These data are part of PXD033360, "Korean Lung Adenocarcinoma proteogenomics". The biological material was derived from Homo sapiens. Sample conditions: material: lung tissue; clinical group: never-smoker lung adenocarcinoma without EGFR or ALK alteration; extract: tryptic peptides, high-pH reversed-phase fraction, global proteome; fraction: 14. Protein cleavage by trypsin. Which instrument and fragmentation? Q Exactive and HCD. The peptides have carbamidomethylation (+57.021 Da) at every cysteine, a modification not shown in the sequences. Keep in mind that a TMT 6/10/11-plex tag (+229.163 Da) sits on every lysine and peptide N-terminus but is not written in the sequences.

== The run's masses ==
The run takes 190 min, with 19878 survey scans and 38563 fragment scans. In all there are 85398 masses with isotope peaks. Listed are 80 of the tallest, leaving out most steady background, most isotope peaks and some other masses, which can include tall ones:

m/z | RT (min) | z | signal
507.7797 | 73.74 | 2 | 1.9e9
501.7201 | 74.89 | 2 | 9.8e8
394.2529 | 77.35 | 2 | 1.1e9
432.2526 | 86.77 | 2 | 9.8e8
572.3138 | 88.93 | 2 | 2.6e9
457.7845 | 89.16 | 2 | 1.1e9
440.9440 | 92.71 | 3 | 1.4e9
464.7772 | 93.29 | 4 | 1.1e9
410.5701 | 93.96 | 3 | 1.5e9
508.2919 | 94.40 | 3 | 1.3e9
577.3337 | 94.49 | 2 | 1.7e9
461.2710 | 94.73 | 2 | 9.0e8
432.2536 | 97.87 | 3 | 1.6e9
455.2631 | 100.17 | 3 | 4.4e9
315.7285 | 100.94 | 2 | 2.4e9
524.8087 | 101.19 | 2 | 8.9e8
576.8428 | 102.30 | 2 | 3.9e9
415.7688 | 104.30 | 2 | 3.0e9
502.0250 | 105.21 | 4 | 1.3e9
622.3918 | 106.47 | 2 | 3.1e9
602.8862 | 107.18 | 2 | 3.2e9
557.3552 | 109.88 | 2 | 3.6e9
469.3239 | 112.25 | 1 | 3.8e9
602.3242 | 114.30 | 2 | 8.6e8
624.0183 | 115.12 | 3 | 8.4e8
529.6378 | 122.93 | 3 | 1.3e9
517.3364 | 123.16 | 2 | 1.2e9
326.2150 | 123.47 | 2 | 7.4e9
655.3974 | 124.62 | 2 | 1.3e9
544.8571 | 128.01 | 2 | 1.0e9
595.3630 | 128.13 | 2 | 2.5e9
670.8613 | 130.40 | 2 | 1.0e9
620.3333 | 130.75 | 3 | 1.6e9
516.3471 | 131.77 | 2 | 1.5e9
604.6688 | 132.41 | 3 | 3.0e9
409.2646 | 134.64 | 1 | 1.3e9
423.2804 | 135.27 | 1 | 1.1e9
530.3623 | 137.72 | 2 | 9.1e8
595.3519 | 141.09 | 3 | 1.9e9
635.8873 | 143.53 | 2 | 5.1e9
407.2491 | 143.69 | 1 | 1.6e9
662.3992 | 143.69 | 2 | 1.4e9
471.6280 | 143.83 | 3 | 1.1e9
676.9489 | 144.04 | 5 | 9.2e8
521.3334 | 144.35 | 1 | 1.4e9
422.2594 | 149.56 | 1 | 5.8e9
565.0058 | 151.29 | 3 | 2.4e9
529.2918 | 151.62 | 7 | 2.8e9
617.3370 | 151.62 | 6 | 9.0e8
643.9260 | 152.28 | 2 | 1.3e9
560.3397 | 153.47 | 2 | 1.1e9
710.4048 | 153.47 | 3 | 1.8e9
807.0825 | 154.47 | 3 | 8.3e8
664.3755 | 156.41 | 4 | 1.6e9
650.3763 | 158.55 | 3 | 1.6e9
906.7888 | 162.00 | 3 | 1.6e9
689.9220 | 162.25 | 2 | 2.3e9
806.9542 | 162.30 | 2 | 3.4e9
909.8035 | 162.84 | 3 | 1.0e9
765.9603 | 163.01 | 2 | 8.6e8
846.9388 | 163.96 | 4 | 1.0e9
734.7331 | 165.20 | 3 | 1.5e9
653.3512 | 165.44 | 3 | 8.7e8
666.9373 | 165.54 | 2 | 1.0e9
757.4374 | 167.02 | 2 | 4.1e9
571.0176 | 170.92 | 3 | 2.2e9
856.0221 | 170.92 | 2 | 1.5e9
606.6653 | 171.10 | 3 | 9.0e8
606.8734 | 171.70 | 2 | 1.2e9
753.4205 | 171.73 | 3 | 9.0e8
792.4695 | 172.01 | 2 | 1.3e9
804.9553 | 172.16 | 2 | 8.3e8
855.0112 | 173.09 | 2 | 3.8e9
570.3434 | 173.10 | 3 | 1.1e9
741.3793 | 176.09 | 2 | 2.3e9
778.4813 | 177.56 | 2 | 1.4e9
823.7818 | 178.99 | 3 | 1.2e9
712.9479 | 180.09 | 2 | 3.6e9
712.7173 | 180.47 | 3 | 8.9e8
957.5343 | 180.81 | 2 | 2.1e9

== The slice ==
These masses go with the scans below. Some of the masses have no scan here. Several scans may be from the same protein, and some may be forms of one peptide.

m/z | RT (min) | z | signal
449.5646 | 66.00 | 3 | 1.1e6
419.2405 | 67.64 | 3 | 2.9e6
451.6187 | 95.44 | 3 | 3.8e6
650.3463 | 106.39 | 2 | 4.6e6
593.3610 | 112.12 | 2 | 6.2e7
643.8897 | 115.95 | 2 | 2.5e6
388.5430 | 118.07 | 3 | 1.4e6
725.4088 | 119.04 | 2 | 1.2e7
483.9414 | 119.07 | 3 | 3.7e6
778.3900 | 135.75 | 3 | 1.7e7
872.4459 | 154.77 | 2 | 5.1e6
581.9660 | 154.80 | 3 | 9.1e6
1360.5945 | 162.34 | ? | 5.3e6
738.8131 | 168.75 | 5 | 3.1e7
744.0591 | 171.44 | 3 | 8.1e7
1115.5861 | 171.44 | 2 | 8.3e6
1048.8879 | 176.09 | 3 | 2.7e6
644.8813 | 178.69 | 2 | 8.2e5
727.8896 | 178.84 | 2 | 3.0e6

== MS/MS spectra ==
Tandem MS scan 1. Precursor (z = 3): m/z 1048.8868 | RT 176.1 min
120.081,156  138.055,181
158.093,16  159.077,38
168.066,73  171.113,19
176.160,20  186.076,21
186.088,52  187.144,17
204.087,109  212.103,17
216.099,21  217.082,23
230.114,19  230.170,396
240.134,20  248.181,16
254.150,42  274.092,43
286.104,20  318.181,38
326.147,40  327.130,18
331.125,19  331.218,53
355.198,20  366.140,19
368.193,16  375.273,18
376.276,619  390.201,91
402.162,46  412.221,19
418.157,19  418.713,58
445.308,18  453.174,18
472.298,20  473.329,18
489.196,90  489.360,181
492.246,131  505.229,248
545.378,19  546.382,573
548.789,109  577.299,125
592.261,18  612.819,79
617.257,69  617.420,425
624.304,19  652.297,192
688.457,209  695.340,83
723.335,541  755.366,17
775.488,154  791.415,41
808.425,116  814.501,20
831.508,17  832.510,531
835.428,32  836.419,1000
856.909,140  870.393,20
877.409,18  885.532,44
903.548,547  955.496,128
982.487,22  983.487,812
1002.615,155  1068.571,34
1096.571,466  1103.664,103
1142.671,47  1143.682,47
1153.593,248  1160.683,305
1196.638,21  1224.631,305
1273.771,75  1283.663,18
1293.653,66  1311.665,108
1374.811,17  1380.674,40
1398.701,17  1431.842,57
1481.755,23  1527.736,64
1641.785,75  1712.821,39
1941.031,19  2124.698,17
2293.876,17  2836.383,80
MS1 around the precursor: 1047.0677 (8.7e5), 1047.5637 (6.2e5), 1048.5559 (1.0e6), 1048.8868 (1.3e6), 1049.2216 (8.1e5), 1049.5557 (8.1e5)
Peak identities:
y1 +K 376.276
y2 +L 489.360
y3 +G 546.382
y4 +A 617.420
y5 +A 688.457
y6 +S 775.488
y7 +G 832.510
y8 +A 903.548
y9 +V 1002.615
y10 +T 1103.664
y11 +G 1160.683
y12 +L 1273.771
y13 +T 1374.811
y14 +G 1431.842
b1 +C 390.201
b2 +D 505.229
b3 +F 652.297
b4 +A 723.335
b5 +L 836.419
b6 +F 983.487
b7 +L 1096.571
b8 +G 1153.593
b9 +A 1224.631
b10 +S 1311.665
b11 +S 1398.701
b12 +E 1527.736
b13 +N 1641.785
b14 +A 1712.821
y7-H2O 814.501
y8-H2O 885.532
y11-H2O 1142.671
b10-H2O 1293.653
b11-H2O 1380.674
a3 624.304
a4 695.340
a5 808.425
a6 955.496
a7 1068.571
a9 1196.638
a10 1283.663
int. NA-CO 158.093
int. AS 159.077
int. LG 171.113
int. NA 186.088
int. AGT-H2O 212.103
int. GAS 216.099
int. SE 217.082
int. AGT 230.114
int. FLG 318.181
int. SEN 331.125
int. SENA 402.162
int. SSEN 418.157
immonium F 120.081
tag ion 230.170
y11-H2O iso1 1143.682
Call: CDFALFLGASSENAGTLGTVAGSAAGLK at M+1
Estimated probability: 99%
Protein: Multifunctional protein CAD (CAD, P27708)

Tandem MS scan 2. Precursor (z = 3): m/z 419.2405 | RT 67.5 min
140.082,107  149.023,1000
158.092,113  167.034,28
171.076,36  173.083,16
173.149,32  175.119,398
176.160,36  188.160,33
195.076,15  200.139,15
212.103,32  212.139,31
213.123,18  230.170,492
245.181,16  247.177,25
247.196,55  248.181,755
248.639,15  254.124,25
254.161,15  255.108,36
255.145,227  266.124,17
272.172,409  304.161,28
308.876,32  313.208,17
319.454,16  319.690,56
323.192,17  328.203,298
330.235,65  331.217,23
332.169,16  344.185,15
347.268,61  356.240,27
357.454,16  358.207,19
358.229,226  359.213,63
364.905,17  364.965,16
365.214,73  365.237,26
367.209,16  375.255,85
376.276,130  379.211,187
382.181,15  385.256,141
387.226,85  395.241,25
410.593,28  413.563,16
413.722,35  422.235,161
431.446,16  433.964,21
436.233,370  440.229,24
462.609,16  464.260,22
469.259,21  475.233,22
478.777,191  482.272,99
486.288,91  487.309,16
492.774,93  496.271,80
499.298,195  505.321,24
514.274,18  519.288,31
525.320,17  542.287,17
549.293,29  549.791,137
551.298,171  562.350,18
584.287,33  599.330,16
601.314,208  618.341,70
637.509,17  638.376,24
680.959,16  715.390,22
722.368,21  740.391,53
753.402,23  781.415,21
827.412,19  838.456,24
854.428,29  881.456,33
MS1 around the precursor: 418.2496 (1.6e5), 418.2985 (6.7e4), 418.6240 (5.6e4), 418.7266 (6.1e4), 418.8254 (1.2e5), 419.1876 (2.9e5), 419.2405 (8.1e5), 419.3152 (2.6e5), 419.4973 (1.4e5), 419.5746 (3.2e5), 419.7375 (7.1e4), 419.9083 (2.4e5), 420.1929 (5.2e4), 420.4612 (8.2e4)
Peak identities:
y1 +R 175.119
y2 +P 272.172
y3 +I 385.256
y4 +N 499.298
y5++ +R 328.203
b1 +Q 358.229
b2 +Q 486.288
b3 +D 601.314
b4++ +R 379.211
b5++ +N 436.233
b6++ +I 492.774
y1-NH3 158.092
y2-H2O 254.161
y2-NH3 255.145
y4-NH3 482.272
y5-NH3 638.376
y5-NH3++ 319.690
y6-NH3 753.402
y7-NH3 881.456
b2-NH3 469.259
b3-NH3 584.287
b4-NH3 740.391
b5-NH3 854.428
a1 330.235
precursor-NH3+++ 413.563
tag ion 230.170
Call: QQDRNIPR
Estimated probability: 99%
Protein: DnaJ homolog subfamily B member 11 (DNAJB11, Q9UBS4)

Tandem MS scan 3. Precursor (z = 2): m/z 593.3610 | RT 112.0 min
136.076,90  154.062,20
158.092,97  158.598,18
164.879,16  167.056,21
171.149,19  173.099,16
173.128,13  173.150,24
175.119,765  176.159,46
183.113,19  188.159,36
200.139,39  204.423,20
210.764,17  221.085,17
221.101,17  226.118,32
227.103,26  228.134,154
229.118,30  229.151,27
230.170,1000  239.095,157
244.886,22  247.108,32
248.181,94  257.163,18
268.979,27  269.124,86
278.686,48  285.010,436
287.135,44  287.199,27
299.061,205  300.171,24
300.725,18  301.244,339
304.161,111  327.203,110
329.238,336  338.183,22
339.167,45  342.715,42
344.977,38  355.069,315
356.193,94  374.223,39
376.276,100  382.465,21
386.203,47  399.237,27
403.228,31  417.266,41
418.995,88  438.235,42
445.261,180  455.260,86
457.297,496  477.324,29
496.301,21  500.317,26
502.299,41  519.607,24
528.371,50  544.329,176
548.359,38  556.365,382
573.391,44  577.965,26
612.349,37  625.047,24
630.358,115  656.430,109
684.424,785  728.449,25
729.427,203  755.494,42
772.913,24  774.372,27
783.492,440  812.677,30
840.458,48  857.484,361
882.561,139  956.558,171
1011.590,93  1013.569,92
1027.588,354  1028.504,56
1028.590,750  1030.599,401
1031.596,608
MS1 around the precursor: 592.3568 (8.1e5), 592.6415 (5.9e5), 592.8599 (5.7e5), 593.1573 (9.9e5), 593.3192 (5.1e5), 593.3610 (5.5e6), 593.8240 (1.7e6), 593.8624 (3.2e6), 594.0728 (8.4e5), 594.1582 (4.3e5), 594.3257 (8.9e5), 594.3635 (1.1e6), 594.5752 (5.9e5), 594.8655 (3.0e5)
Peak identities:
y1 +R 175.119
y2 +E 304.161
y3 +V 403.228
y4 +V 502.299
y5 +Q 630.358
y6 +V 729.427
y7 +Q 857.484
b1 +V 329.238
b2 +Q 457.297
b3 +V 556.365
b4 +Q 684.424
b5 +V 783.492
b6 +V 882.561
y1-NH3 158.092
y2-NH3 287.135
y3-NH3 386.203
y5-H2O 612.349
y7-NH3 840.458
a1 301.244
a3 528.371
a4 656.430
a5 755.494
int. QV-CO 200.139
int. QV 228.134
int. VE 229.118
int. VQV 327.203
int. QVQ 356.193
int. QVQV 455.260
tag ion 230.170
Call: VQVQVVER
Estimated probability: 99%
Protein: Flotillin-1 (FLOT1, O75955)

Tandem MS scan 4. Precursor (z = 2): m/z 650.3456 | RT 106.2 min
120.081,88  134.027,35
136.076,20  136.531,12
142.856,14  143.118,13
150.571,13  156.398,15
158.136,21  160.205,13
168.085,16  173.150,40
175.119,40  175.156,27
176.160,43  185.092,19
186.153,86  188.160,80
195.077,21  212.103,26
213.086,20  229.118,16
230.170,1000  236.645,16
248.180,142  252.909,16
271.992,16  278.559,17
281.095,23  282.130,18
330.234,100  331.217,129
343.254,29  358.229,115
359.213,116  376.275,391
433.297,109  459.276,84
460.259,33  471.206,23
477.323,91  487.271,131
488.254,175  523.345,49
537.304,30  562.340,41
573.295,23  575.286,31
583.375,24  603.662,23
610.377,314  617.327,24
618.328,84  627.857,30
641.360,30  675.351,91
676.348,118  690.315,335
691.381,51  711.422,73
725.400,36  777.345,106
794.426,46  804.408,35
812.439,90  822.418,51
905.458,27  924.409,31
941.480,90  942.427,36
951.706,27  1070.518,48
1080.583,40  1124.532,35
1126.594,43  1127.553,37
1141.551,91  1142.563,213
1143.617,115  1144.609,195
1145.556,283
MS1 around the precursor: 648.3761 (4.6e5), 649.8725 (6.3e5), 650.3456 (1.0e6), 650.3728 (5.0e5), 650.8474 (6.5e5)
Peak identities:
y1 +K 376.275
y2 +F 523.345
y3 +S 610.377
y4 +D 725.400
y5 +S 812.439
y6 +E 941.480
b1 +E 359.213
b2 +E 488.254
b3 +S 575.286
b4 +D 690.315
b5 +S 777.345
b6 +F 924.409
y5-H2O 794.426
a1 331.217
a2 460.259
immonium F 120.081
tag ion 230.170
Call: EESDSFK
Estimated probability: 99%
Protein: Remodeling and spacing factor 1 (RSF1, Q96T23)

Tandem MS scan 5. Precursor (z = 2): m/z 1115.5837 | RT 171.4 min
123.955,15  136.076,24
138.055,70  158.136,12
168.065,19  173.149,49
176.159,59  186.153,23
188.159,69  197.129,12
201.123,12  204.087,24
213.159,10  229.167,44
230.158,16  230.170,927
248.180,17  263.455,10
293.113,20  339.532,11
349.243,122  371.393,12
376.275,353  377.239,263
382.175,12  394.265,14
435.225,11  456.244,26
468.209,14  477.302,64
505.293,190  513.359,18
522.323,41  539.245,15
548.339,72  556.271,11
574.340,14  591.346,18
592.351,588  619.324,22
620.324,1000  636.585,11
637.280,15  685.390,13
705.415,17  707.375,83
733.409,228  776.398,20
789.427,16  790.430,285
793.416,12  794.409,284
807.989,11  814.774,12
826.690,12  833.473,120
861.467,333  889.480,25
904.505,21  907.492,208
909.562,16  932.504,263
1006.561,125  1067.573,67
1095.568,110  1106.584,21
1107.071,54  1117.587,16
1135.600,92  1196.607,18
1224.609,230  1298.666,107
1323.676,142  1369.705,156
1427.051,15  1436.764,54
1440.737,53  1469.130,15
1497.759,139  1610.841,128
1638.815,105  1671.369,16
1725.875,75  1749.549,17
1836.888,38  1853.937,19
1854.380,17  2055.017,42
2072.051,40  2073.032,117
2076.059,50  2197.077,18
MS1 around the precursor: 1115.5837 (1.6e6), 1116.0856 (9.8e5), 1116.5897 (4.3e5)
Peak identities:
y1 +K 376.275
y3 +SE 592.351
y4 +D 707.375
y5 +S 794.409
y6 +L 907.492
y7 +V 1006.561
y8 +E 1135.600
y9 +Y 1298.666
y10 +A 1369.705
y11 +A 1440.737
y12 +G 1497.759
y13 +L 1610.841
y15 +QD 1853.937
b1 +F 377.239
b2 +Q 505.293
b3 +D 620.324
b4 +L 733.409
b5 +G 790.430
b6 +A 861.467
b7 +A 932.504
b8 +Y 1095.568
b9 +E 1224.609
b10 +V 1323.676
b11 +L 1436.764
b13 +SD 1638.815
y3-H2O 574.340
y5-H2O 776.398
y6-H2O 889.480
y8-H2O 1117.587
b15-H2O 1836.888
a1 349.243
a2 477.302
a4 705.415
a6 833.473
a7 904.505
a8 1067.573
a9 1196.607
precursor-H2O++ 1106.584
precursor-NH3++ 1107.071
int. LS 201.123
int. VL 213.159
int. YE 293.113
immonium Y 136.076
tag ion 230.170
Call: FQDLGAAYEVLSDSEK
Estimated probability: 99%
Protein: DnaJ homolog subfamily B member 11 (DNAJB11, Q9UBS4)

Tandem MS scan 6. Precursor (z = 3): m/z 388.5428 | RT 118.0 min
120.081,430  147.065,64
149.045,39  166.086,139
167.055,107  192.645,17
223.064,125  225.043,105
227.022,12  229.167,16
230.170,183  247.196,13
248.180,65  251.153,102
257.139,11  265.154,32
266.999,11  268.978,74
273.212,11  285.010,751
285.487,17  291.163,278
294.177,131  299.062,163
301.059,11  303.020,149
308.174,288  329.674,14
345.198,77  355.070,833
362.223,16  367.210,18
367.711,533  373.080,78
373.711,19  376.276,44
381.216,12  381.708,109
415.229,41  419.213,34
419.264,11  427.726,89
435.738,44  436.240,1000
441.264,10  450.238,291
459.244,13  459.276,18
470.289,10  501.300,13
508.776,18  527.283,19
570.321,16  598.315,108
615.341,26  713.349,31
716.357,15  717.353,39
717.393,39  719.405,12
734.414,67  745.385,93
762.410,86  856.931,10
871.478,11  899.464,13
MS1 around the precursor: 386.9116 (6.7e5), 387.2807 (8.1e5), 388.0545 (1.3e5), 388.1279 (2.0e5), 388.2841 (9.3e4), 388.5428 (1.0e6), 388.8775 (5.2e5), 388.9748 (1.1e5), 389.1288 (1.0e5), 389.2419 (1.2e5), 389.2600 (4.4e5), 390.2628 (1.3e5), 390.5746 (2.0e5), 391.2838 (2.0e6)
Peak identities:
y1 +F 166.086
y2 +V 265.154
b1 +D 345.198
b2 +R 501.300
b2++ 251.153
b3 +N 615.341
b3++ 308.174
b4 +F 762.410
b4++ 381.708
b5 +H 899.464
b5++ 450.238
b3-NH3 598.315
b4-NH3 745.385
a4 734.414
a5 871.478
immonium F 120.081
tag ion 230.170
Call: DRNFHVF
Estimated probability: 98%
Protein: Sorting nexin-5 (SNX5, Q9Y5X3)

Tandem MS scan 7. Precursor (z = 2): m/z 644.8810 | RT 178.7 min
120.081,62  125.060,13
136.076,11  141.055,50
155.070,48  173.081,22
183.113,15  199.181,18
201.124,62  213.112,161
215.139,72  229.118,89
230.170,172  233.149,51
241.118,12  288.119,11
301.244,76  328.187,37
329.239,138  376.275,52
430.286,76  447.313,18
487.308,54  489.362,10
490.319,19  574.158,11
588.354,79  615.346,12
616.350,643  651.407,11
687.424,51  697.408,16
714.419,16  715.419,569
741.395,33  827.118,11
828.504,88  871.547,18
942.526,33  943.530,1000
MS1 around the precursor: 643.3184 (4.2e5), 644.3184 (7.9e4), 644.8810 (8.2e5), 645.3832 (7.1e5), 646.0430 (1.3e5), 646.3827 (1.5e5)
Peak identities:
y2 +LT 233.149
b1 +V 329.239
b2 +T 430.286
b3 +G 487.308
b4 +E 616.350
b5 +V 715.419
b6 +L 828.504
b7 +D 943.530
y2-H2O 215.139
b5-H2O 697.408
a1 301.244
a4 588.354
a5 687.424
int. EV-CO 201.124
int. EV 229.118
int. TGE 288.119
int. VLD 328.187
tag ion 230.170
Call: VTGEVLDILT
Estimated probability: 99%
Protein: Flotillin-1 (FLOT1, O75955)

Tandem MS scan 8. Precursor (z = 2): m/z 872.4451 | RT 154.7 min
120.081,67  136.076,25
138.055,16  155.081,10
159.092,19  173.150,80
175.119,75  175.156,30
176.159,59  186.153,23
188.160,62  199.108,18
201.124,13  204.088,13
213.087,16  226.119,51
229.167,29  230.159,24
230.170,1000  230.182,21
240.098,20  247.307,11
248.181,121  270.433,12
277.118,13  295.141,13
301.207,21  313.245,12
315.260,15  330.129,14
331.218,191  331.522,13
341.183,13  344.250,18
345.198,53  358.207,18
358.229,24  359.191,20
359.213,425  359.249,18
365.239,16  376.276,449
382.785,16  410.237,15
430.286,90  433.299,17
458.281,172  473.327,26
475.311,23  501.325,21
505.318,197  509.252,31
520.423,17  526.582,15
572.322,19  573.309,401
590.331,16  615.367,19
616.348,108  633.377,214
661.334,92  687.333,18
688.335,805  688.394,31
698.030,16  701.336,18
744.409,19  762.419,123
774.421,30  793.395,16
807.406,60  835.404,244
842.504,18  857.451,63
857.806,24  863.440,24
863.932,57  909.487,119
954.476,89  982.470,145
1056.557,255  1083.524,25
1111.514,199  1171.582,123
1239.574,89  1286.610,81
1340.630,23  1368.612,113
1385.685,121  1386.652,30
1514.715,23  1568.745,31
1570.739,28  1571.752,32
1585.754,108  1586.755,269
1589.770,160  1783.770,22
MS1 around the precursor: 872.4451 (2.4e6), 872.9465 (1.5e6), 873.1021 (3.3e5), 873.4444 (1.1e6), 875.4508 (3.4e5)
Peak identities:
y1 +K 376.276
y2 +E 505.318
y3 +Q 633.377
y4 +E 762.419
y5 +F 909.487
y6 +F 1056.557
y7 +D 1171.582
y8 +D 1286.610
y9 +V 1385.685
b1 +E 359.213
b2 +V 458.281
b3 +D 573.309
b4 +D 688.335
b5 +F 835.404
b6 +F 982.470
b7 +E 1111.514
b8 +Q 1239.574
b9 +E 1368.612
y1-NH3 359.249
y3-H2O 615.367
y3-NH3 616.348
y4-H2O 744.409
a1 331.218
a2 430.286
a5 807.406
a6 954.476
a7 1083.524
a9 1340.630
precursor-H2O++ 863.440
precursor-NH3++ 863.932
int. FE 277.118
int. VDD 330.129
immonium F 120.081
tag ion 230.170
Call: EVDDFFEQEK
Estimated probability: 99%
Protein: Sorting nexin-5 (SNX5, Q9Y5X3)

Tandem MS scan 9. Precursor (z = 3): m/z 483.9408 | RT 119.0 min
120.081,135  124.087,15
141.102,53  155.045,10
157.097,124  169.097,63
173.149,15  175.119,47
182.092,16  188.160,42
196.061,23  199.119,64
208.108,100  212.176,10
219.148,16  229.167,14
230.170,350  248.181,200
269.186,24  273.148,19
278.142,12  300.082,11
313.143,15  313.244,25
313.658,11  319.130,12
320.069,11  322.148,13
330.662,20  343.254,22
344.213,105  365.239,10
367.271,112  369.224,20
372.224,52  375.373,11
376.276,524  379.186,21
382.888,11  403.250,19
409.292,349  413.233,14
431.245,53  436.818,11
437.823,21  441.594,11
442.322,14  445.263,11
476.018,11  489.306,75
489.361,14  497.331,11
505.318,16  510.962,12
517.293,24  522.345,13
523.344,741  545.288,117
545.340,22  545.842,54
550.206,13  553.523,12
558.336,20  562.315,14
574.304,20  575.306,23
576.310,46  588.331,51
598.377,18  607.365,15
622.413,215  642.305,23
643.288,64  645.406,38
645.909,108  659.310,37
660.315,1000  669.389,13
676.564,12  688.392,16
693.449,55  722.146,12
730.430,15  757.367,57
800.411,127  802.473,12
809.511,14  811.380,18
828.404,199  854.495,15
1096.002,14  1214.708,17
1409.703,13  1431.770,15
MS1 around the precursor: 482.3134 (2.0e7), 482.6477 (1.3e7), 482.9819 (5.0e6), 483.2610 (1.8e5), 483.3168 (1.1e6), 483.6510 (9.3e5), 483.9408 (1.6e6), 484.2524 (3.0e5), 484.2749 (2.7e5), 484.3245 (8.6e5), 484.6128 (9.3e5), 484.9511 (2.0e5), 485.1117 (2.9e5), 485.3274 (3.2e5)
Peak identities:
y1 +K 376.276
y2 +F 523.344
y3 +V 622.413
y4 +A 693.449
b1 +N 344.213
b2 +S 431.245
b3 +N 545.288
b4 +D 660.315
b5 +P 757.367
b6 +A 828.404
b2-H2O 413.233
b4-H2O 642.305
b4-NH3 643.288
b6-NH3 811.380
a2 403.250
a3 517.293
a6 800.411
int. PA-CO 141.102
int. PA 169.097
immonium F 120.081
tag ion 230.170
Call: NSNDPAVFK
Estimated probability: 99%
Protein: Platelet endothelial cell adhesion molecule (PECAM1, P16284)

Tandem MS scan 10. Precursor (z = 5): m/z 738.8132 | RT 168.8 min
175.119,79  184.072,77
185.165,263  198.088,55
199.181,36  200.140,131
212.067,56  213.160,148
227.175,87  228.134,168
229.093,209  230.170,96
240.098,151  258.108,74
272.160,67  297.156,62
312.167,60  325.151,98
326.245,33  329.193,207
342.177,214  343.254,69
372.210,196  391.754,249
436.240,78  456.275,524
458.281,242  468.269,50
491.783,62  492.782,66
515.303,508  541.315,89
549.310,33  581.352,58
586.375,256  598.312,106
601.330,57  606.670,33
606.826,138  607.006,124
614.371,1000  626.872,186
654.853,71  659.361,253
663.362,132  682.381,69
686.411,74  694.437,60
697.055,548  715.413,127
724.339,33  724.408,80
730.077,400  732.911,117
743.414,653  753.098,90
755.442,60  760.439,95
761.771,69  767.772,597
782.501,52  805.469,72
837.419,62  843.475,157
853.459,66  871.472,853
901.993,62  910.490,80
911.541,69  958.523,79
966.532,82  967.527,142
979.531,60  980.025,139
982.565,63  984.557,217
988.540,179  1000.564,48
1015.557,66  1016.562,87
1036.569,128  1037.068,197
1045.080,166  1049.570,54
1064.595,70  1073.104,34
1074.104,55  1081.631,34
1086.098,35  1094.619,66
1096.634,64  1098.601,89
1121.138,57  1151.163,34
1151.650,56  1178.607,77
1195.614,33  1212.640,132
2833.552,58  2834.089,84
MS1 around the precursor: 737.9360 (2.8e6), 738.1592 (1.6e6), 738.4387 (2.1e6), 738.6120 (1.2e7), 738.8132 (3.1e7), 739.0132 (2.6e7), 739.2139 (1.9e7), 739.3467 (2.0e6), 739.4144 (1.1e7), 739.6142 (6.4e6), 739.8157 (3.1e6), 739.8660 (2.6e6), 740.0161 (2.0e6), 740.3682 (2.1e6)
Peak identities:
y1 +R 175.119
y3 +PG 329.193
y7 782.501
y7++ 391.754
y8 +E 911.541
y8++ 456.275
y11++ +LID 626.872
y13++ +PD 732.911
b1 +I 343.254
b2 +D 458.281
b3 +G 515.303
b4 +V 614.371
b5 +E 743.414
b6 +Q 871.472
b7 +L 984.557
b8 +N 1098.601
b9 +N 1212.640
y3-NH3 312.167
y4-NH3 468.269
y5-NH3 581.352
y6-NH3 694.437
b6-H2O 853.459
b7-NH3 967.527
b9-NH3 1195.614
a4 586.375
a6 843.475
int. LV-CO 185.165
int. IL-CO 199.181
int. LN-CO 200.140
int. LV 213.160
int. IL 227.175
int. LN 228.134
int. NN 229.093
int. EQ-H2O 240.098
int. EQ 258.108
int. ILV 326.245
int. LNN 342.177
tag ion 230.170
Call: IDGVEQLNNILVIGM[Oxidation]TNRPDLIDEALLRPGR
Estimated probability: 99%
Protein: Vesicle-fusing ATPase (NSF, P46459)

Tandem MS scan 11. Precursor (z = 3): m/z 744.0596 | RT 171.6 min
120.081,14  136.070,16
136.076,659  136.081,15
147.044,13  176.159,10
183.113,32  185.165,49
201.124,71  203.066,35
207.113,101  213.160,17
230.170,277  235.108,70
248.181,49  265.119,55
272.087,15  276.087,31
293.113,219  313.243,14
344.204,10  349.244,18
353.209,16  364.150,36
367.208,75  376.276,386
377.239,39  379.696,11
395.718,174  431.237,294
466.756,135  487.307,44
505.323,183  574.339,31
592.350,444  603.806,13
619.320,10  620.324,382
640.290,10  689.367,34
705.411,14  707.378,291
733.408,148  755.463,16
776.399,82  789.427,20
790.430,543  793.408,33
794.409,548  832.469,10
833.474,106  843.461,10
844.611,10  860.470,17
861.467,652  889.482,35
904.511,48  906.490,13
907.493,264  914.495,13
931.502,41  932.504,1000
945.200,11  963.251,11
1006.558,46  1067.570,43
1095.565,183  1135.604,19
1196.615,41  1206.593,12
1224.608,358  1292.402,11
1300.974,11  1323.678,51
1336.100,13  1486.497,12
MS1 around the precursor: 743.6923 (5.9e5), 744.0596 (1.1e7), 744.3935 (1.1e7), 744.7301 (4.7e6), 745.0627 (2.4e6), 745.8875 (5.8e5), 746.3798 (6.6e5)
Same neutral mass as scan 5, in a different charge state and at about the same time. Shared peaks include scan 5's b10, y1, y3, y4, y5, y6, y7 and y8.
Peak identities:
y1 +K 376.276
y2 +E 505.323
y3 +S 592.350
y4 +D 707.378
y5 +S 794.409
y6 +L 907.493
y7 +V 1006.558
y8 +E 1135.604
b1 +F 377.239
b3 +QD 620.324
b4 +L 733.408
b5 +G 790.430
b6 +A 861.467
b7 +A 932.504
b8 +Y 1095.565
b9 +E 1224.608
b10 +V 1323.678
y2-H2O 487.307
y3-H2O 574.339
y4-H2O 689.367
y5-H2O 776.399
y6-H2O 889.482
b6-H2O 843.461
b7-H2O 914.495
b9-H2O 1206.593
a1 349.244
a4 705.411
a6 833.474
a7 904.511
a8 1067.570
a9 1196.615
int. LS-H2O 183.113
int. VL-CO 185.165
int. LS 201.124
int. SD 203.066
int. AY-CO 207.113
int. VL 213.160
int. AY 235.108
int. YE-CO 265.119
int. YE 293.113
int. AYE 364.150
immonium F 120.081
immonium Y 136.076
tag ion 230.170
Call: FQDLGAAYEVLSDSEK
Estimated probability: 99%
Protein: DnaJ homolog subfamily B member 11 (DNAJB11, Q9UBS4)

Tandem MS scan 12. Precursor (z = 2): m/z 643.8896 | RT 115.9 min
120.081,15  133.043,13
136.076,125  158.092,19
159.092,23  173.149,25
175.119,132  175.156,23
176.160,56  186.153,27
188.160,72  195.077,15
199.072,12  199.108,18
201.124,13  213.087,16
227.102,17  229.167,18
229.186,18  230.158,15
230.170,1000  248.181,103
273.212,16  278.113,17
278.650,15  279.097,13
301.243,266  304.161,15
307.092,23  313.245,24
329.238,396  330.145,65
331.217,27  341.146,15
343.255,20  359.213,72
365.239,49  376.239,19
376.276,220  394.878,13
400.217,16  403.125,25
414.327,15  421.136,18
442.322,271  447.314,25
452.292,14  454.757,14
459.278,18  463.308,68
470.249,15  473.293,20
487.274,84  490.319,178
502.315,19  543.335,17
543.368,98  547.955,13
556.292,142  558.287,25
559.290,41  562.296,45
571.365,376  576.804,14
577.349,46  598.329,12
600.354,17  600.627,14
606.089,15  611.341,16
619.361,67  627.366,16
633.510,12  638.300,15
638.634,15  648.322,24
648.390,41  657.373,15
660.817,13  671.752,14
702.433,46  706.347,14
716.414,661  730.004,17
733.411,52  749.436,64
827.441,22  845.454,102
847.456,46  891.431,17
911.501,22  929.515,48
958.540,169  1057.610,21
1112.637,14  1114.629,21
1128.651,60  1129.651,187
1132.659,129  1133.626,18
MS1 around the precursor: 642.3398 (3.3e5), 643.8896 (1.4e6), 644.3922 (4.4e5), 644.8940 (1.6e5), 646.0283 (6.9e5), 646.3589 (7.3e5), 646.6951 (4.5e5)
Peak identities:
y1 +K 376.276
y2 +N 490.319
y3 +E 619.361
y4 +P 716.414
y5 +E 845.454
y6 +L 958.540
b1 +V 329.238
b2 +L 442.322
b3 +E 571.365
b6 +PEN 911.501
y2-NH3 473.293
y5-H2O 827.441
a1 301.243
a2 414.327
a3 543.368
int. EP-CO 199.108
int. EP 227.102
int. PEN 341.146
tag ion 230.170
Call: VLEPENK
Estimated probability: 99%
Protein: Remodeling and spacing factor 1 (RSF1, Q96T23)

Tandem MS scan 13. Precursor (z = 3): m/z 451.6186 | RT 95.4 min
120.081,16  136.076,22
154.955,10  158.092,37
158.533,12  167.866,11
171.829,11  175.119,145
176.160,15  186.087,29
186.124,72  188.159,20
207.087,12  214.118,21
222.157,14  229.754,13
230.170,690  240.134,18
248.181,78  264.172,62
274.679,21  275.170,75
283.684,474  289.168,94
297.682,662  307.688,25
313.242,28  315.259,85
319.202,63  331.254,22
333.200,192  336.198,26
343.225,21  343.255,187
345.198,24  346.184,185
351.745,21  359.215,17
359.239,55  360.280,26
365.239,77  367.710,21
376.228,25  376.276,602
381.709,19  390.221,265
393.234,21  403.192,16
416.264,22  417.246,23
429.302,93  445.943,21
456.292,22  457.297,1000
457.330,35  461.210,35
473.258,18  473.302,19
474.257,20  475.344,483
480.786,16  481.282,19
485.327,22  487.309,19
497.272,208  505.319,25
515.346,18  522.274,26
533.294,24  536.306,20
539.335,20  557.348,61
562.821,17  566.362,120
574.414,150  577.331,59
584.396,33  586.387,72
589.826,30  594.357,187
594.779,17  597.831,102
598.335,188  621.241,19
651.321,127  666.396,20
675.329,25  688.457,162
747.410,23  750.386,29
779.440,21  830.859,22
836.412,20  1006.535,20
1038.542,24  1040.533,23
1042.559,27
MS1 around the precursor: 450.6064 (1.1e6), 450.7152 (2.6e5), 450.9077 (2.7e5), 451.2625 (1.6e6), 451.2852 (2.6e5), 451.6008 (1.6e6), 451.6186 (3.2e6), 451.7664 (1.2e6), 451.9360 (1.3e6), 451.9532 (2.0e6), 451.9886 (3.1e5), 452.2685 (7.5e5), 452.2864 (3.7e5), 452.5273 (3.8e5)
Peak identities:
y1 +K 376.276
y2 +V 475.344
y3 +V 574.414
y4 +N 688.457
b1 +L 343.255
b2 +N 457.297
b3 +H 594.357
b3++ 297.682
b4++ +A 333.200
b5 +N 779.440
b5++ 390.221
b3-NH3 577.331
b3-NH3++ 289.168
b5-NH3++ 381.709
a1 315.259
a2 429.302
a3 566.362
precursor-NH3+++ 445.943
int. AN-CO 158.092
int. AN 186.087
int. NV-CO 186.124
int. NV 214.118
tag ion 230.170
Call: LNHANVVK
Estimated probability: 99%
Protein: Inhibitor of nuclear factor kappa-B kinase subunit alpha (CHUK, O15111) (or a close relative)

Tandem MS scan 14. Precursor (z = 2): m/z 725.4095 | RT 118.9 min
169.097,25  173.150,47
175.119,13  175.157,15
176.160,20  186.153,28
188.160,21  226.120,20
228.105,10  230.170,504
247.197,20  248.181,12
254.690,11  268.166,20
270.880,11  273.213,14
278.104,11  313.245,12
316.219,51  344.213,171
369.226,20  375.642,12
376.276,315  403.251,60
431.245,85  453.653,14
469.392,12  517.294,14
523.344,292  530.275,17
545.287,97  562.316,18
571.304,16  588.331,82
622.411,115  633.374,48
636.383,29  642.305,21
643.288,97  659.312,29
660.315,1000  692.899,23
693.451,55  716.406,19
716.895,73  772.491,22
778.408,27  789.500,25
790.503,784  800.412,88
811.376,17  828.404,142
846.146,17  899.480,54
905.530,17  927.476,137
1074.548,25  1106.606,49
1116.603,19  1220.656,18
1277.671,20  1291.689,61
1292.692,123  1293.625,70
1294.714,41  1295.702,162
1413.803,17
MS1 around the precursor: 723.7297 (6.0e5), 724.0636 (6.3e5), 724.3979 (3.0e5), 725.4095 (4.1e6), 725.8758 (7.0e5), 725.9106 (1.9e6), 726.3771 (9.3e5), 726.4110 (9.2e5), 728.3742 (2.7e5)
Same neutral mass as scan 9, in a different charge state and at about the same time. Shared peaks include that scan's b2, b3, b4, b6, y1, y2, y3 and y4.
Peak identities:
y1 +K 376.276
y2 +F 523.344
y3 +V 622.411
y4 +A 693.451
y5 +P 790.503
y6 +D 905.530
y8 +SN 1106.606
b1 +N 344.213
b2 +S 431.245
b3 +N 545.287
b4 +D 660.315
b6 +PA 828.404
b7 +V 927.476
b8 +F 1074.548
b4-H2O 642.305
b4-NH3 643.288
b6-NH3 811.376
a1 316.219
a2 403.251
a3 517.294
a6 800.412
a7 899.480
precursor-H2O++ 716.406
precursor-NH3++ 716.895
int. PA 169.097
int. PAV 268.166
tag ion 230.170
Call: NSNDPAVFK
Estimated probability: 99%
Protein: Platelet endothelial cell adhesion molecule (PECAM1, P16284)

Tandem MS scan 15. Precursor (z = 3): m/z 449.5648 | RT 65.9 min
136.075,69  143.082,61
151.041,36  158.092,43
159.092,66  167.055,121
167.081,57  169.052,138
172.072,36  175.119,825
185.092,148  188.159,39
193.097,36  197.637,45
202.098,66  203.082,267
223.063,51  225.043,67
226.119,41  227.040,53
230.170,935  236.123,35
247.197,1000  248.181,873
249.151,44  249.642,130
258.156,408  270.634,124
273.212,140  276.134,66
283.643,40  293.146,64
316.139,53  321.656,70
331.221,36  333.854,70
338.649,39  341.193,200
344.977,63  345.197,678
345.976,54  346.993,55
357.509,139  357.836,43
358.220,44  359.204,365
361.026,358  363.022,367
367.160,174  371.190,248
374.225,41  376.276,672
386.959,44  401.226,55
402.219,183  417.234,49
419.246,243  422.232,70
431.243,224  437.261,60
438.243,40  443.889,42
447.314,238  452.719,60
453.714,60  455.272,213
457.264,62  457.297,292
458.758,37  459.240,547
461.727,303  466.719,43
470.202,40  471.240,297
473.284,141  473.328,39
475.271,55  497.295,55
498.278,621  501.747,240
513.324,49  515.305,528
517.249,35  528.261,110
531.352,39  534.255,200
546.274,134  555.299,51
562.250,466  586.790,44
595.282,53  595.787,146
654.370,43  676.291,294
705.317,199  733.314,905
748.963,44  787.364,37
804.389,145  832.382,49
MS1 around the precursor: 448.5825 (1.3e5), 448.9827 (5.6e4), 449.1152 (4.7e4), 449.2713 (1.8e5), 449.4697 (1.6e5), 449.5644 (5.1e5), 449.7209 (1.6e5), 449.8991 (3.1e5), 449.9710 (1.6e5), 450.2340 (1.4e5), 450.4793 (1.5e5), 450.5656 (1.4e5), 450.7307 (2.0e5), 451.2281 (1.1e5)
Peak identities:
y1 +R 175.119
y2 +R 331.221
y4 +PS 515.305
y4++ 258.156
y9++ 501.747
b1 +D 345.197
b2 +G 402.219
b3 +C 562.250
b4 +N 676.291
b5 +G 733.314
b6 +V 832.382
b9++ +PSR 586.790
y1-NH3 158.092
y3-NH3 401.226
y4-H2O 497.295
y4-NH3 498.278
y4-H2O++ 249.151
y4-NH3++ 249.642
y6-NH3 654.370
a2 374.225
a3 534.255
a5 705.317
a6 804.389
precursor-NH3+++ 443.889
int. PSR 341.193
tag ion 230.170
Call: DGCNGVPSRR
Estimated probability: 99%
Protein: Zinc finger and BTB domain-containing protein 7A (ZBTB7A, O95365)

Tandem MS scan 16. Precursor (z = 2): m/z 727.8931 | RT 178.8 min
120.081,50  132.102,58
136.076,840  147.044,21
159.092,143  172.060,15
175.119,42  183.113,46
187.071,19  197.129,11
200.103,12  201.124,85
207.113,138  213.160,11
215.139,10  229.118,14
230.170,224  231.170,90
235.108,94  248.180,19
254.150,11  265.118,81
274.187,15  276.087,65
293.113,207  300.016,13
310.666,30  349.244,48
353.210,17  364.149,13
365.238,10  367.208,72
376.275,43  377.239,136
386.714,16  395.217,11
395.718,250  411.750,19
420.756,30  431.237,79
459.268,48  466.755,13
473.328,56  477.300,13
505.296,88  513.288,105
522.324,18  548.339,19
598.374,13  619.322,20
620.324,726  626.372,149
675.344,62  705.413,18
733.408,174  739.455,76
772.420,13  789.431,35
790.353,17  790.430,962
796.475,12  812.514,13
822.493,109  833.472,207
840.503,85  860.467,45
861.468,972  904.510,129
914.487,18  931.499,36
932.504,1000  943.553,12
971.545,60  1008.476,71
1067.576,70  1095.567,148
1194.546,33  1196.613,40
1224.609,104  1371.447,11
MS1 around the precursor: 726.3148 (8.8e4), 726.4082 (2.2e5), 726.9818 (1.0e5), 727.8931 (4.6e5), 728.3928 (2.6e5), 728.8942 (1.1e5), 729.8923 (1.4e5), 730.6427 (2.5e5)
Relative to scan 5, the neutral mass is about 775.38 Da lighter. Shared peaks include that scan's b2, b3, b4, b5, b6, b7, b8 and b9.
Peak identities:
y1 +L 132.102
y2 +V 231.170
b1 +F 377.239
b2 +Q 505.296
b3 +D 620.324
b4 +L 733.408
b5 +G 790.430
b6 +A 861.468
b7 +A 932.504
b8 +Y 1095.567
b9 +E 1224.609
y2-H2O 213.160
b5-H2O 772.420
b7-H2O 914.487
a1 349.244
a2 477.300
a4 705.413
a6 833.472
a7 904.510
a8 1067.576
a9 1196.613
int. GAA 200.103
int. DL-CO 201.124
int. AY-CO 207.113
int. DL 229.118
int. AY 235.108
int. YE-CO 265.118
int. YE 293.113
int. AYE 364.149
immonium F 120.081
immonium Y 136.076
tag ion 230.170
Call: FQDLGAAYEVL
Estimated probability: 99%
Protein: DnaJ homolog subfamily B member 11 (DNAJB11, Q9UBS4)

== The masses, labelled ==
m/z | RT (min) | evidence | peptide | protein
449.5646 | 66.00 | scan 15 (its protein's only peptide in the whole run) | DGCNGVPSRR | ZBTB7A (rests on one peptide)
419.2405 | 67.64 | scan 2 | QQDRNIPR | DNAJB11
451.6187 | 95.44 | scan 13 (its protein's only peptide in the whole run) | LNHANVVK | CHUK (or a close relative) (rests on one peptide)
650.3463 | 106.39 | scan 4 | EESDSFK | RSF1
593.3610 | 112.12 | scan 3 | VQVQVVER | FLOT1
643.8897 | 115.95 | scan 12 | VLEPENK | RSF1
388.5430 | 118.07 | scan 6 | DRNFHVF | SNX5
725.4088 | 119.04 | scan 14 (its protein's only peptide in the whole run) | NSNDPAVFK | PECAM1 (rests on one peptide)
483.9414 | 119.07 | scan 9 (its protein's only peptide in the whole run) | NSNDPAVFK | PECAM1 (rests on one peptide)
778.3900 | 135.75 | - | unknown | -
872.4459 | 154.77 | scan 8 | EVDDFFEQEK | SNX5
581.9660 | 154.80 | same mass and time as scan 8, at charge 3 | EVDDFFEQEK | SNX5
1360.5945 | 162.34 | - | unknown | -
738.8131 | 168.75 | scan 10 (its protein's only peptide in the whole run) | IDGVEQLNNILVIGM[Oxidation]TNRPDLIDEALLRPGR | NSF (rests on one peptide)
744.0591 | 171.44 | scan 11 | FQDLGAAYEVLSDSEK | DNAJB11
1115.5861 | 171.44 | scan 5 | FQDLGAAYEVLSDSEK | DNAJB11
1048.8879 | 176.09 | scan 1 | CDFALFLGASSENAGTLGTVAGSAAGLK at M+1 | CAD
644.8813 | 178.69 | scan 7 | VTGEVLDILT | FLOT1
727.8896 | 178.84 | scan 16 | FQDLGAAYEVL | DNAJB11

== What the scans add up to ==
- Scans 2, 5, 11 and 16: 3 peptides of DnaJ homolog subfamily B member 11 (DNAJB11, Q9UBS4). These scans cover residues 67-82 and 123-130 of its 358 residues.
- Scans 3 and 7: 2 peptides of Flotillin-1 (FLOT1, O75955). These scans cover residues 254-261 and 393-402 of its 427 residues.
- Scans 4 and 12: 2 peptides of Remodeling and spacing factor 1 (RSF1, Q96T23). These scans cover residues 310-316 and 752-758 of its 1441 residues.
- Scans 6 and 8: 2 peptides of Sorting nexin-5 (SNX5, Q9Y5X3). These scans cover residues 159-165 and 204-213 of its 404 residues.